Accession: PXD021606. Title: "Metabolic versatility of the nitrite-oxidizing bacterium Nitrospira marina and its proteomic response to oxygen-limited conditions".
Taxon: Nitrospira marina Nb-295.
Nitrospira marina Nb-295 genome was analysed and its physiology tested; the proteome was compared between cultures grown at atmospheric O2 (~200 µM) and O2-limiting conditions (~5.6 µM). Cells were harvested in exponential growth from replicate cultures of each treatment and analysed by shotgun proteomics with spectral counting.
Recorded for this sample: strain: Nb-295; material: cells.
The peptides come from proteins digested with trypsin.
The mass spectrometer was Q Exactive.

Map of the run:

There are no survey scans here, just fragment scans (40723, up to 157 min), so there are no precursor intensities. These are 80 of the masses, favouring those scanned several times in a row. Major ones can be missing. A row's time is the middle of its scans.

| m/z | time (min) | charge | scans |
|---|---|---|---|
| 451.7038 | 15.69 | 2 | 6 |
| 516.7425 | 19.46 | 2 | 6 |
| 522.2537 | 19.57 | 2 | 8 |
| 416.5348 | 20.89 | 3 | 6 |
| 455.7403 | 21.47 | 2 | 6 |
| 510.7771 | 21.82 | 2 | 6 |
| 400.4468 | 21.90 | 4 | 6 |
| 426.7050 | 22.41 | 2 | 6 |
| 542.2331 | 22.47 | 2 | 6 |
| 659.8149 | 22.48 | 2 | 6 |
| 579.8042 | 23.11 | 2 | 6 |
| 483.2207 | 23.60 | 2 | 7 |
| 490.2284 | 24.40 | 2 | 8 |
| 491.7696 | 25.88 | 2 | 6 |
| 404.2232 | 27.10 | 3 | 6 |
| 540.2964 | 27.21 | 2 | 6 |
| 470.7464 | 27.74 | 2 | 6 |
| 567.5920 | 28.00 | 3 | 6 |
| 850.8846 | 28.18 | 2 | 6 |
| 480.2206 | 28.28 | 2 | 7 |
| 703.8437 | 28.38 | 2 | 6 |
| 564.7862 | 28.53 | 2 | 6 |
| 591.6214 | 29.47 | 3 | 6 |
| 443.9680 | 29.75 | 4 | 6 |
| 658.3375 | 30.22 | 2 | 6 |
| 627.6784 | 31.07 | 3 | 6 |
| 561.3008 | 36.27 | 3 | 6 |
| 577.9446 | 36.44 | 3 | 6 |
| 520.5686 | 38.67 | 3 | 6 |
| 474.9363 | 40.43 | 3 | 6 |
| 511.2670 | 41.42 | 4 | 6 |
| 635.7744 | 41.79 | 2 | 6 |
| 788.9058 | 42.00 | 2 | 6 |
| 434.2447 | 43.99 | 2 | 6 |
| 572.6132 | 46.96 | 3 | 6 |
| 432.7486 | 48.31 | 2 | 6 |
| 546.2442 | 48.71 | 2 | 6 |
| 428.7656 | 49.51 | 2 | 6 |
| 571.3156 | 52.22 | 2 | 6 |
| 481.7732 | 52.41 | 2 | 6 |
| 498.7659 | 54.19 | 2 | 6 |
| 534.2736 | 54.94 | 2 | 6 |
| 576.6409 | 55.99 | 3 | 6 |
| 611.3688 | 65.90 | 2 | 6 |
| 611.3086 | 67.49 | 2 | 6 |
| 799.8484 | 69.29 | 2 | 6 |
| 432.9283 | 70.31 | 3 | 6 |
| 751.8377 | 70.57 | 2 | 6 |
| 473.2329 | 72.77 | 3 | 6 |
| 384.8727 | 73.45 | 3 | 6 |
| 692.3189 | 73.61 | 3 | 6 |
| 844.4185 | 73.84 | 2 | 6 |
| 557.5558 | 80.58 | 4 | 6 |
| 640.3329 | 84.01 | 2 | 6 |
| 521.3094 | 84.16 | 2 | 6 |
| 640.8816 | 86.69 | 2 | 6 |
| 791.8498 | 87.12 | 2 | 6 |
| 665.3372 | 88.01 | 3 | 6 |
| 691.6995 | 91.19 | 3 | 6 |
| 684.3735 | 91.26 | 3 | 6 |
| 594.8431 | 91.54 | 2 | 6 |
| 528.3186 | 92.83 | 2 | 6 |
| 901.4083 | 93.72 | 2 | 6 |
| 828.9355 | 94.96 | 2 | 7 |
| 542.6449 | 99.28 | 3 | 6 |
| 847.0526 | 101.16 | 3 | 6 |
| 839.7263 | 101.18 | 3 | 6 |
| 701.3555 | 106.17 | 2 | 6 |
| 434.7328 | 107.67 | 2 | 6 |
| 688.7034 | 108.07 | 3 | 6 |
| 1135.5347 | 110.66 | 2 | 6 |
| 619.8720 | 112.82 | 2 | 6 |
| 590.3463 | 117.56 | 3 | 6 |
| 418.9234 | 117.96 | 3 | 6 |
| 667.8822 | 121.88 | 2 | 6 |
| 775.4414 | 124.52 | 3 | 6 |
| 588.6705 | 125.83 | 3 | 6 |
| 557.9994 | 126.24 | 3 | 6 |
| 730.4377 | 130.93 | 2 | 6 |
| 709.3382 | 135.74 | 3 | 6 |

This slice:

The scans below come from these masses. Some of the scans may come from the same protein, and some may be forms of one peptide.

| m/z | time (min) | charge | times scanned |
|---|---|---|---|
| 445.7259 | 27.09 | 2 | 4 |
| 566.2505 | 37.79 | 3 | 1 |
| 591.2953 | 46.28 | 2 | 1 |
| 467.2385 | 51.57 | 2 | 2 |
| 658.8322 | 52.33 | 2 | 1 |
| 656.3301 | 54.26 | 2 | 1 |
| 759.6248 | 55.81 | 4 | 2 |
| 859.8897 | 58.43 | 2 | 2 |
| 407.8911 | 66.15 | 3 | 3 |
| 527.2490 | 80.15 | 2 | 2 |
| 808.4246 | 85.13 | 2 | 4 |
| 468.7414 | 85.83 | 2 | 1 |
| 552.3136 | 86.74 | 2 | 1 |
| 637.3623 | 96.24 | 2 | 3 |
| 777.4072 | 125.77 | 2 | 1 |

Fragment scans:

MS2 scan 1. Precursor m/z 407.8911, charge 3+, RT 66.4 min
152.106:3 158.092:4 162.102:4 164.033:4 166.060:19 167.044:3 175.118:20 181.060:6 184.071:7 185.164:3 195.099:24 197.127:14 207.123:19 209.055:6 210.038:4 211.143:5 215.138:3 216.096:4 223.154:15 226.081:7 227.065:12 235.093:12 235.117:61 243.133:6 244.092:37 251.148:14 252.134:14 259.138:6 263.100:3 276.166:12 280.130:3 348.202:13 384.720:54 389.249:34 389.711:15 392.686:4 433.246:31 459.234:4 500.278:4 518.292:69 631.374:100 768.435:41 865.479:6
Fragment assignments:
* 631.374 = y5+
* 518.292 = y4+
* 235.117 = internal-PH
* 384.720 = y6++
* 768.435 = y6+
* 244.092 = b2+
* 389.249 = y3+
* 433.246 = y7++
* 175.118 = y1+
* 207.123 = internal-PH-CO
* 223.154 = internal-HL-CO
* 251.148 = internal-HL
* 197.127 = internal-LT-H2O
* 348.202 = internal-LPH
* 227.065 = b2-NH3+
* 276.166 = y2+
* 226.081 = b2-H2O+
* 865.479 = y7+
* 243.133 = internal-LE
* 259.138 = y2-NH3+
* 211.143 = internal-LP
* 158.092 = y1-NH3+
* 500.278 = y4-H2O+
* 216.096 = a2+
* 215.138 = internal-LT
Ranked matches:
1) DQLPHLELTR: 99%
Protein: Tryptophan--tRNA ligase (trpS, A0A0K2GHJ2, Nitrospira moscoviensis)

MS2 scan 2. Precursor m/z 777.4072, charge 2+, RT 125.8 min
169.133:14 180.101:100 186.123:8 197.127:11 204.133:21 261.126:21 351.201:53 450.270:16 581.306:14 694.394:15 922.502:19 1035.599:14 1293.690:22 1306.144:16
Fragment assignments:
* 351.201 = y3+
* 1293.690 = y12+
* 204.133 = y2+
* 261.126 = b2+
* 922.502 = y8+
* 450.270 = y4+
* 694.394 = y6+
* 581.306 = y5+
* 197.127 = b2-CH4SO+
* 186.123 = y2-H2O+
Ranked matches:
1) LM(ox)GNSLLDLMVFGK: 99%
Protein: L-aspartate oxidase (NSPZN2_10474, A0ABM8QGR8, Nitrospira defluvii)

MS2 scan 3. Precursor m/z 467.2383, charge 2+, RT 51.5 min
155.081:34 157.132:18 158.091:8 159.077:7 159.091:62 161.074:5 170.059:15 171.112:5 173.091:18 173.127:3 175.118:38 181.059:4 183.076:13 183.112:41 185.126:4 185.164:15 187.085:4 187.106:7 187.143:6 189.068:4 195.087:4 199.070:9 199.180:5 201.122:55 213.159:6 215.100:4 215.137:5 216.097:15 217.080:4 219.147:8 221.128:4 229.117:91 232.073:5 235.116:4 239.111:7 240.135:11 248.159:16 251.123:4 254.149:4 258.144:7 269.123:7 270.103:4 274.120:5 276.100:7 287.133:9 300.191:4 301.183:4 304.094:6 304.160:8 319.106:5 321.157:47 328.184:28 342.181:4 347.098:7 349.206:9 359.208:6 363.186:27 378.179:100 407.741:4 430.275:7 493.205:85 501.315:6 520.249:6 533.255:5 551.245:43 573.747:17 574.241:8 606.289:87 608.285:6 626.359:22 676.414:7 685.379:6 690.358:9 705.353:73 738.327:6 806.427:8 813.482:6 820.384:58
Fragment assignments:
* 378.179 = y3+
* 229.117 = b2+
* 606.289 = y5+
* 493.205 = y4+
* 705.353 = y6+
* 820.384 = y7+
* 201.122 = a2+
* 321.157 = y2+
* 328.184 = b3+
* 185.164 = internal-VL-CO
* 187.106 = internal-DV-CO
* 347.098 = internal-DGC(pam)
* 213.159 = internal-VL
* 232.073 = internal-GC(pam)
* 215.100 = internal-DV
* 300.191 = a3+
Ranked matches:
1) LDVLDGC(pam)K: 75%
Protein: Adenylosuccinate synthetase (purA, A0ABM8RHR3, Nitrospira defluvii), if the peptide is right

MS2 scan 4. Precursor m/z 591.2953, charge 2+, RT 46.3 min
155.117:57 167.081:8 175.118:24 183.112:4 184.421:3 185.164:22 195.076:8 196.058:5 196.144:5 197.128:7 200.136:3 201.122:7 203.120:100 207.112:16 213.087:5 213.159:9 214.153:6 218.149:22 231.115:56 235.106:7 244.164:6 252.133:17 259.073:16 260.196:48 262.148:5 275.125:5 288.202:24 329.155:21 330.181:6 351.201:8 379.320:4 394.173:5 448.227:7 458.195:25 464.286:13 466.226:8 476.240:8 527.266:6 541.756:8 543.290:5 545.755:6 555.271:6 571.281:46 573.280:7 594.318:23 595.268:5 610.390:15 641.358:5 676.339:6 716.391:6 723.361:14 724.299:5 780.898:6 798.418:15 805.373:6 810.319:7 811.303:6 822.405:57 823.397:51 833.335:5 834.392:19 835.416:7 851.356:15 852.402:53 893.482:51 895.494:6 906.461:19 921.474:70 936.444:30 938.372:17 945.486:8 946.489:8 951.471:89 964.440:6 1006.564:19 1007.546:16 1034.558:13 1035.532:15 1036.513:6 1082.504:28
Fragment assignments:
* 203.120 = a2+
* 951.471 = y9+
* 231.115 = b2+
* 852.402 = y8+
* 936.444 = a9+
* 1082.504 = y10+
* 218.149 = y2+
* 834.392 = y8-H2O+
* 851.356 = b8+
* 723.361 = y7+
* 541.756 = y10++
* 476.240 = y9++
* 201.122 = y2-NH3+
* 964.440 = b9+
* 330.181 = b3+
* 833.335 = b8-H2O+
Ranked matches:
1) VMVEEGPSIAK with a sodium ion in place of a proton (+21.982 Da); the site is not settled: 90%
Protein: L-aspartate oxidase (NSPZN2_10474, A0ABM8QGR8, Nitrospira defluvii)

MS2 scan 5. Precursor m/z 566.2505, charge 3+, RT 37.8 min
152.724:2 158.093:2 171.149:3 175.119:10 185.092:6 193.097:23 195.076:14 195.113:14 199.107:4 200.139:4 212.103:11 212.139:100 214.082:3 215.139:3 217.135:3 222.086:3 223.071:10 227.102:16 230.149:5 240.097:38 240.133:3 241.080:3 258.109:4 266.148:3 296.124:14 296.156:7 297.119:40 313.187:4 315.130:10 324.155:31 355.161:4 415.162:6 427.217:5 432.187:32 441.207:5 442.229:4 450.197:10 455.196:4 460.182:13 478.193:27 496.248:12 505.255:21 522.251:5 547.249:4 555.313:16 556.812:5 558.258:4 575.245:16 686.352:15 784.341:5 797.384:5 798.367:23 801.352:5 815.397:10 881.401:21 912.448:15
Fragment assignments: no ion series assigned
Ranked matches: unassigned

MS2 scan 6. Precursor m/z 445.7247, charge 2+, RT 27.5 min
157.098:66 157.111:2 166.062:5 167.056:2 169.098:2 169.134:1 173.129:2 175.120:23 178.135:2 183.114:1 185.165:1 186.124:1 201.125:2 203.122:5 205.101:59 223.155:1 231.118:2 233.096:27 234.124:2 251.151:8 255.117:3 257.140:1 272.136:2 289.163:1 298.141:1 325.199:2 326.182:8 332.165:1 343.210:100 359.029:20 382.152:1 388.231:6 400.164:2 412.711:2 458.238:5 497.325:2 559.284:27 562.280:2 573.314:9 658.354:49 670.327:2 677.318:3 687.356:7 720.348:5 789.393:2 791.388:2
Fragment assignments:
* 343.210 = y3+
* 205.101 = a2+
* 658.354 = y6+
* 233.096 = b2+
* 559.284 = y5+
* 175.120 = y1+
* 326.182 = y3-NH3+
* 458.238 = y4+
* 203.122 = internal-MV-CO
* 157.111 = y1-H2O+
* 789.393 = y7+
* 325.199 = y3-H2O+
* 173.129 = internal-VT-CO
* 169.098 = internal-PA
* 201.125 = internal-VT
* 231.118 = internal-MV
* 332.165 = b3+
* 183.114 = internal-VT-H2O
Ranked matches:
1) TMVTDPAR: 99%
Protein: Tryptophan--tRNA ligase (trpS, A0A0K2GHJ2, Nitrospira moscoviensis)

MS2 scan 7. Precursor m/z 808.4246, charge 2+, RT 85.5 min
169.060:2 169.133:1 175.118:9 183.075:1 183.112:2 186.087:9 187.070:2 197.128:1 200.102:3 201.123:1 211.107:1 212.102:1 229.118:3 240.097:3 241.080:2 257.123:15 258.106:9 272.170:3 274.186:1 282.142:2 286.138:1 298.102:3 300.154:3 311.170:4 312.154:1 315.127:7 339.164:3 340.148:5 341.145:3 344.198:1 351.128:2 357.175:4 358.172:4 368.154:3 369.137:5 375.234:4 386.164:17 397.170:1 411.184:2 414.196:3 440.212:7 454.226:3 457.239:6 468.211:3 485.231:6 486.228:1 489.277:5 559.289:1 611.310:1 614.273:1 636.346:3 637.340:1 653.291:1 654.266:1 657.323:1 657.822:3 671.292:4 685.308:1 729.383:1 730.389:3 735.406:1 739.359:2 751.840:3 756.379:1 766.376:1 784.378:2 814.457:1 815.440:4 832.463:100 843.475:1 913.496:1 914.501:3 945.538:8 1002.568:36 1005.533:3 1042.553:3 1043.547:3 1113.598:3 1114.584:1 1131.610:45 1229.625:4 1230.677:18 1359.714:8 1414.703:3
Fragment assignments:
* 832.463 = y7+
* 1131.610 = y10+
* 1002.568 = y9+
* 1230.677 = y11+
* 386.164 = b4+
* 257.123 = b3+
* 258.106 = internal-QE
* 175.118 = y1+
* 186.087 = internal-GQ
* 945.538 = y8+
* 1359.714 = y12+
* 315.127 = internal-GQE
* 485.231 = b5+
* 457.239 = a5+
* 369.137 = b4-NH3+
* 489.277 = y4+
* 671.292 = b7+
* 815.440 = y7-NH3+
* 375.234 = y3+
* 357.175 = internal-QEV
* 358.172 = a4+
* 636.346 = y5+
* 1113.598 = y10-H2O+
* 468.211 = b5-NH3+
* 229.118 = internal-EV
* 240.097 = b3-NH3+
* 368.154 = b4-H2O+
* 414.196 = internal-GQEV
* 339.164 = internal-QEV-H2O
* 300.154 = internal-EGI
* 784.378 = b8+
* 183.112 = internal-TV-H2O
* 282.142 = internal-EGI-H2O
* 169.060 = internal-EG-H2O
* 187.070 = internal-EG
* 814.457 = y7-H2O+
* 614.273 = b6+
* 286.138 = internal-VEG
* 766.376 = b8-H2O+
* 756.379 = a8+
* 653.291 = b7-H2O+
* 735.406 = y6+
* 274.186 = y2+
* 1114.584 = y10-NH3+
* 201.123 = internal-TV
* 169.133 = internal-PV-CO
* 197.128 = internal-PV
* 211.107 = internal-EV-H2O
* 654.266 = b7-NH3+
* 344.198 = internal-PVF
Ranked matches:
1) AGQEVEGIPVFNTVR: 99%
Protein: Succinate--CoA ligase [ADP-forming] subunit alpha (sucD, A0ABM8QH28, Nitrospira defluvii)

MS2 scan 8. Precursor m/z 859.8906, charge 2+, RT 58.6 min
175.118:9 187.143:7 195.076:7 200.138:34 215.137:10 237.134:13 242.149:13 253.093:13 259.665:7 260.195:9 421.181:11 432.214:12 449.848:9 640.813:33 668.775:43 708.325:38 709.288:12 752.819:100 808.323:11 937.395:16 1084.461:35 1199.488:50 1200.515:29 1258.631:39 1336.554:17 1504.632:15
Fragment assignments:
* 752.819 = y13++
* 1199.488 = y10+
* 668.775 = y11++
* 708.325 = y6+
* 1084.461 = y9+
* 1336.554 = y11+
* 937.395 = y8+
* 1504.632 = y13+
* 253.093 = internal-HD
* 432.214 = y4+
* 421.181 = internal-PAHD
* 215.137 = b2+
* 175.118 = y1+
* 187.143 = a2+
Ranked matches:
1) ITPAHDFNDFEAGER: 99%
Protein: Valine--tRNA ligase (valS, A0ABM8R2G2, Nitrospira defluvii)

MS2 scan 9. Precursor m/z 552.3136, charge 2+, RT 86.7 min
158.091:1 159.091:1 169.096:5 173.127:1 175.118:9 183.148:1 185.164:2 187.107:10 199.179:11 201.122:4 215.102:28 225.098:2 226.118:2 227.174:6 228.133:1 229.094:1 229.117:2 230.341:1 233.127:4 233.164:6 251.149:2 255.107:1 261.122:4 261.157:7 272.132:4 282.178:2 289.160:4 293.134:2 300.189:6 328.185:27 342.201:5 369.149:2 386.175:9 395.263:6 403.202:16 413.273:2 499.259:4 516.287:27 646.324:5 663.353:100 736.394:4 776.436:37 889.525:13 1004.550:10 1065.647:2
Fragment assignments:
* 663.353 = y5+
* 776.436 = y6+
* 215.102 = b2+
* 328.185 = b3+
* 516.287 = y4+
* 403.202 = y3+
* 889.525 = y7+
* 199.179 = internal-LI-CO
* 187.107 = a2+
* 1004.550 = y8+
* 386.175 = y3-NH3+
* 175.118 = y1+
* 261.157 = internal-IF
* 233.164 = internal-IF-CO
* 300.189 = a3+
* 227.174 = internal-LI
* 646.324 = y5-NH3+
* 342.201 = internal-DLI
* 201.122 = internal-DL-CO
* 272.132 = y2-NH3+
* 289.160 = y2+
* 499.259 = y4-NH3+
* 229.117 = internal-DL
* 158.091 = y1-NH3+
* 229.094 = internal-NN
* 228.133 = internal-IN
Ranked matches:
1) VDLIFINNR: 99%
Protein: Uncharacterized protein (NITMOv2_0369, A0A0K2G791, Nitrospira moscoviensis)

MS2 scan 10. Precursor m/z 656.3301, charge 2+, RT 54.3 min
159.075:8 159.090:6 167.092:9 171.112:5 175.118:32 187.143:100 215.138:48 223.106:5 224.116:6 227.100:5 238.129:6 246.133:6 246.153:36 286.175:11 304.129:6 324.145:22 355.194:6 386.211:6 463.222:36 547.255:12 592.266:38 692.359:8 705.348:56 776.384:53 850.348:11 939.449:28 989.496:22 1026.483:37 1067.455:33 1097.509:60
Fragment assignments:
* 187.143 = a2+
* 1097.509 = y11+
* 705.348 = y7+
* 776.384 = y8+
* 215.138 = b2+
* 592.266 = y6+
* 1026.483 = y10+
* 463.222 = y5+
* 175.118 = y1+
* 939.449 = y9+
* 286.175 = b3+
* 159.075 = internal-AS
* 355.194 = b4-H2O+
Ranked matches:
1) TLASYAIEGGSSR: 99%
Protein: Uroporphyrinogen decarboxylase (hemE, A0ABM8QBV2, Nitrospira defluvii)

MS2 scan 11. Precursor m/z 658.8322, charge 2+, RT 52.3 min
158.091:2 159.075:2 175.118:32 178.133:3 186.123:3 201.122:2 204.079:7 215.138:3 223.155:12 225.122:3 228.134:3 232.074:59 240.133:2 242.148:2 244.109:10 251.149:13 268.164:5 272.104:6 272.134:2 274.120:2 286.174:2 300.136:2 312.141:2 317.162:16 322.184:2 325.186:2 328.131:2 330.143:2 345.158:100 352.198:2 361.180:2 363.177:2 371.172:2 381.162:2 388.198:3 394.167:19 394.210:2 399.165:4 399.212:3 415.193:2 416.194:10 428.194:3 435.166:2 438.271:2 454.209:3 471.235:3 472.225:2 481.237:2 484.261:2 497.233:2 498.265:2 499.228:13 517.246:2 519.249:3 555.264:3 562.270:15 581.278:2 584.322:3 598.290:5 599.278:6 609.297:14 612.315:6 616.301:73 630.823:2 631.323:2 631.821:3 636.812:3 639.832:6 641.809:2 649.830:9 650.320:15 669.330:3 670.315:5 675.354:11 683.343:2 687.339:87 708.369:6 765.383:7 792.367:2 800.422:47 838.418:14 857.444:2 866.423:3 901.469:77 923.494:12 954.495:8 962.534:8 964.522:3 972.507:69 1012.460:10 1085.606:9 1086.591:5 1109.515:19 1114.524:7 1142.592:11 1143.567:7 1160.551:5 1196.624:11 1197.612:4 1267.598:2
Fragment assignments:
* 345.158 = b3+
* 687.339 = y7+
* 901.469 = y9+
* 616.301 = y6+
* 972.507 = y10+
* 232.074 = b2+
* 800.422 = y8+
* 175.118 = y1+
* 317.162 = a3+
* 650.320 = precursor-NH3++
* 499.228 = b5-H2O+
* 416.194 = b4+
* 649.830 = precursor-H2O++
* 954.495 = y10-H2O+
* 204.079 = a2+
* 599.278 = y6-NH3+
* 612.315 = b6-H2O+
* 268.164 = internal-LAT-H2O
* 598.290 = y6-H2O+
* 670.315 = y7-NH3+
* 388.198 = a4+
* 519.249 = y5+
* 215.138 = internal-TL
* 669.330 = y7-H2O+
* 517.246 = b5+
* 159.075 = internal-TG
* 158.091 = y1-NH3+
* 286.174 = internal-LAT
Ranked matches:
1) GC(pam)LATLAPGETGR: 75%

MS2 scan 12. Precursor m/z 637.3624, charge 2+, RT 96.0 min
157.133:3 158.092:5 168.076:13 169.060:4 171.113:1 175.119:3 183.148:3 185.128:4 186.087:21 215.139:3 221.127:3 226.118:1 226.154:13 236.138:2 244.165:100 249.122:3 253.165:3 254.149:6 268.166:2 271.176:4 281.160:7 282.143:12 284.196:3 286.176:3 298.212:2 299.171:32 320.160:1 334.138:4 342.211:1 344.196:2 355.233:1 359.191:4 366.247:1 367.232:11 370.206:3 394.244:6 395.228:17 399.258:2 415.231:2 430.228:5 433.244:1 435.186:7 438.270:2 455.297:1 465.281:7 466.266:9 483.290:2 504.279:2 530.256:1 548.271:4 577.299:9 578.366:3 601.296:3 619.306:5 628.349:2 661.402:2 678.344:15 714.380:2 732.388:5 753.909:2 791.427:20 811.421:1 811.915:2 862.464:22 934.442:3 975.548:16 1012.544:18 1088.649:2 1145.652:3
Fragment assignments:
* 244.165 = y2+
* 299.171 = b3+
* 862.464 = y8+
* 186.087 = b2+
* 791.427 = y7+
* 1012.544 = b10-H2O+
* 395.228 = b4-NH3+
* 975.548 = y9+
* 678.344 = y6+
* 168.076 = b2-H2O+
* 226.154 = y2-H2O+
* 282.143 = b3-NH3+
* 466.266 = b5-NH3+
* 577.299 = y5+
* 435.186 = internal-TFAD
* 465.281 = b5-H2O+
* 281.160 = b3-H2O+
* 394.244 = b4-H2O+
* 158.092 = a2+
* 430.228 = y4+
* 359.191 = y3+
* 334.138 = internal-FAD
* 185.128 = internal-LA
* 169.060 = b2-NH3+
* 271.176 = a3+
* 221.127 = internal-TF-CO
* 249.122 = internal-TF
* 578.366 = b6-H2O+
* 286.176 = internal-ALT
* 157.133 = internal-LA-CO
* 284.196 = internal-GIL
* 215.139 = internal-LT
* 1145.652 = y11+
* 628.349 = precursor-H2O++
* 268.166 = internal-ALT-H2O
* 399.258 = internal-LALT
* 298.212 = internal-ILA
* 483.290 = b5+
* 320.160 = internal-TFA
* 455.297 = a5+
* 355.233 = internal-GILA
* 433.244 = internal-ALTF
* 171.113 = internal-GI
Ranked matches:
1) QGILALTFADPK: 99%
Protein: a variant or close relative of Aconitate hydratase A (acnA, A0A0K2G845, Nitrospira moscoviensis)

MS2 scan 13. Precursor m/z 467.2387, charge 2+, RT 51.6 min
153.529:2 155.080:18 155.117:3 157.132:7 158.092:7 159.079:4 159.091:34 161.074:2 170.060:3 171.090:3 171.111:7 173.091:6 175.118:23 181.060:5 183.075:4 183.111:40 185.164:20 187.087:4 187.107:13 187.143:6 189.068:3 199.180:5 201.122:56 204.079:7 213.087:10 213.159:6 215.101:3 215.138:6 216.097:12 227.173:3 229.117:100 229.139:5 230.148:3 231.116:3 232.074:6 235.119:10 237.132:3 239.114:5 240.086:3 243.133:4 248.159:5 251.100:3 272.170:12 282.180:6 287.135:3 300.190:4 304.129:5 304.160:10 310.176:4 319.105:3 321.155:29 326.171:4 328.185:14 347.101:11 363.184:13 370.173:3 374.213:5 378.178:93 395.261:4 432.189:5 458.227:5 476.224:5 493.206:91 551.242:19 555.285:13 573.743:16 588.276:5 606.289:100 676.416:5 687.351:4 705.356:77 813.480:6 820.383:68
Fragment assignments:
* 229.117 = b2+
* 606.289 = y5+
* 378.178 = y3+
* 493.206 = y4+
* 705.356 = y6+
* 820.383 = y7+
* 201.122 = a2+
* 321.155 = y2+
* 185.164 = internal-VL-CO
* 328.185 = b3+
* 187.107 = internal-DV-CO
* 347.101 = internal-DGC(pam)
* 204.079 = internal-GC(pam)-CO
* 213.159 = internal-VL
* 232.074 = internal-GC(pam)
* 458.227 = precursor-H2O++
* 588.276 = y5-H2O+
* 304.129 = y2-NH3+
* 300.190 = a3+
* 310.176 = b3-H2O+
* 687.351 = y6-H2O+
* 215.101 = internal-DV
Ranked matches:
1) LDVLDGC(pam)K: 75%
Protein: Adenylosuccinate synthetase (purA, A0ABM8RHR3, Nitrospira defluvii), if the peptide is right

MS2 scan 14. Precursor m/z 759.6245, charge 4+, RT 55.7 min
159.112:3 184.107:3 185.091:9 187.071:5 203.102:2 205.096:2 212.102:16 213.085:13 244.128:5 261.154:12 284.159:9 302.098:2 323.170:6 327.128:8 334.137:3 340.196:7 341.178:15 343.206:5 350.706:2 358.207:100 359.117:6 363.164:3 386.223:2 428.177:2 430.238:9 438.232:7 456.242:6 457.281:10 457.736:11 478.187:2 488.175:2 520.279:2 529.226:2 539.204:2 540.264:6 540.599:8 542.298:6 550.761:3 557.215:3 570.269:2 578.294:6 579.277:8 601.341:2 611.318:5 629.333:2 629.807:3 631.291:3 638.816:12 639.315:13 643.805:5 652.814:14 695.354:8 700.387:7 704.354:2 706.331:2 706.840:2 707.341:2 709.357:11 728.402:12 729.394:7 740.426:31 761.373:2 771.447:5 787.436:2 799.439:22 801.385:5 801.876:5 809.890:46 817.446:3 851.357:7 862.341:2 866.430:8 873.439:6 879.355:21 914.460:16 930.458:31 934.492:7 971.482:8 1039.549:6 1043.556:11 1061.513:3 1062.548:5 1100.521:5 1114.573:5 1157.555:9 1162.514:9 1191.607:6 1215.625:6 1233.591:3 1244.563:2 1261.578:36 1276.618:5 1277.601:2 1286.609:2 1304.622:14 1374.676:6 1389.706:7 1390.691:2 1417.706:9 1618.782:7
Fragment assignments: no ion series assigned
Ranked matches: unidentified

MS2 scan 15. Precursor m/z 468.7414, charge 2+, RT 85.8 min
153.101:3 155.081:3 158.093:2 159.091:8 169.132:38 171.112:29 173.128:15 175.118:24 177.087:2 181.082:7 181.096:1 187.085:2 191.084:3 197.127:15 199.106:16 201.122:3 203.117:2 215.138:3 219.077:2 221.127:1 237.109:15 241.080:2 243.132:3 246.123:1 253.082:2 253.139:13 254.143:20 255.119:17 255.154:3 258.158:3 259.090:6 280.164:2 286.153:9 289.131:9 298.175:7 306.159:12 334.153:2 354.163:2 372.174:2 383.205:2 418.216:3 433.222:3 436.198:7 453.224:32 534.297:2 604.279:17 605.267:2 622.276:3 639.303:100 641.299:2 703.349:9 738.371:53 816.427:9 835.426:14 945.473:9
Fragment assignments:
* 639.303 = y4+
* 738.371 = y5+
* 169.132 = internal-PV-CO
* 453.224 = y3+
* 171.112 = a2+
* 175.118 = y1+
* 199.106 = b2+
* 197.127 = internal-PV
* 835.426 = y6+
* 306.159 = y2+
* 289.131 = y2-NH3+
* 286.153 = internal-VW
* 159.091 = immonium W
* 298.175 = b3+
* 436.198 = y3-NH3+
* 418.216 = y6++
* 622.276 = y4-NH3+
* 258.158 = internal-VW-CO
* 433.222 = internal-VWF
* 383.205 = internal-PVW
* 158.093 = y1-NH3+
* 334.153 = internal-WF
* 280.164 = b3-H2O+
* 181.096 = b2-H2O+
Ranked matches:
1) TPVWFMR: 99%
Protein: Uroporphyrinogen decarboxylase (hemE, A0ABM8QBV2, Nitrospira defluvii)

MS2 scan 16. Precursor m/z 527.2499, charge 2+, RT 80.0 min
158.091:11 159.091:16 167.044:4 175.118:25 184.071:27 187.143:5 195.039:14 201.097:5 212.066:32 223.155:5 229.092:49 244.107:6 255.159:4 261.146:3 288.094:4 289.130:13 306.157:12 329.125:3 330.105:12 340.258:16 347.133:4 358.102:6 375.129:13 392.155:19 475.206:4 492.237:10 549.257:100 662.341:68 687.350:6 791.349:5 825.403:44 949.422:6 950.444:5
Fragment assignments:
* 549.257 = y4+
* 662.341 = y5+
* 229.092 = b2+
* 825.403 = y6+
* 212.066 = b2-NH3+
* 175.118 = y1+
* 392.155 = b3+
* 159.091 = immonium W
* 289.130 = y2-NH3+
* 375.129 = b3-NH3+
* 306.157 = y2+
* 158.091 = y1-NH3+
* 492.237 = y3+
* 244.107 = internal-GW
* 201.097 = a2+
* 475.206 = y3-NH3+
Ranked matches:
1) NNYLGWMR: 99%
Protein: Valine--tRNA ligase (valS, A0ABM8R2G2, Nitrospira defluvii)

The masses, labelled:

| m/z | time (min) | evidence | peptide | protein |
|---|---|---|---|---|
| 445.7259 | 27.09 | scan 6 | TMVTDPAR | trpS |
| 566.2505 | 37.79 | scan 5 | unknown | - |
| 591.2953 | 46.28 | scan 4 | VMVEEGPSIAK, carrying a sodium ion in place of a proton (+21.982 Da) at an undetermined site | L-aspartate oxidase (A0ABM8QGR8) |
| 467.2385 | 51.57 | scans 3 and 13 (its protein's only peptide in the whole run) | LDVLDGC(pam)K (uncertain) | purA, if the peptide is right (rests on one peptide) |
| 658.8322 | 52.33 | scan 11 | GC(pam)LATLAPGETGR (uncertain) | - |
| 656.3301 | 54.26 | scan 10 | TLASYAIEGGSSR | hemE |
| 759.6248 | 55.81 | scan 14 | unknown | - |
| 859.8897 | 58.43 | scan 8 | ITPAHDFNDFEAGER | valS |
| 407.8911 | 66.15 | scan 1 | DQLPHLELTR | trpS |
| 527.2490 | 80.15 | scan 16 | NNYLGWMR | valS |
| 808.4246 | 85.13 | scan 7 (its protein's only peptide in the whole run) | AGQEVEGIPVFNTVR | sucD (rests on one peptide) |
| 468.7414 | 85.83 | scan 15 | TPVWFMR | hemE |
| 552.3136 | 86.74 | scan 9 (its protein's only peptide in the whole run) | VDLIFINNR | Uncharacterized protein (A0A0K2G791) (rests on one peptide) |
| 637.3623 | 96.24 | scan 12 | QGILALTFADPK | a variant or close relative of acnA |
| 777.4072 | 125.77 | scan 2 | LM(ox)GNSLLDLMVFGK | L-aspartate oxidase (A0ABM8QGR8) |

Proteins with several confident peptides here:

- Scans 1 and 6: 2 peptides of Tryptophan--tRNA ligase (trpS, A0A0K2GHJ2, Nitrospira moscoviensis). These scans cover residues 154-163 and 222-229 of its 330 residues.
- Scans 2 and 4: 2 peptides of L-aspartate oxidase (NSPZN2_10474, A0ABM8QGR8, Nitrospira defluvii). These scans cover residues 162-172 and 461-474 of its 533 residues.
- Scans 8 and 16: 2 peptides of Valine--tRNA ligase (valS, A0ABM8R2G2, Nitrospira defluvii). These scans cover residues 278-292 and 401-408 of its 920 residues.
- Scans 10 and 15: 2 peptides of Uroporphyrinogen decarboxylase (hemE, A0ABM8QBV2, Nitrospira defluvii). These scans cover residues 17-23 and 144-156 of its 341 residues.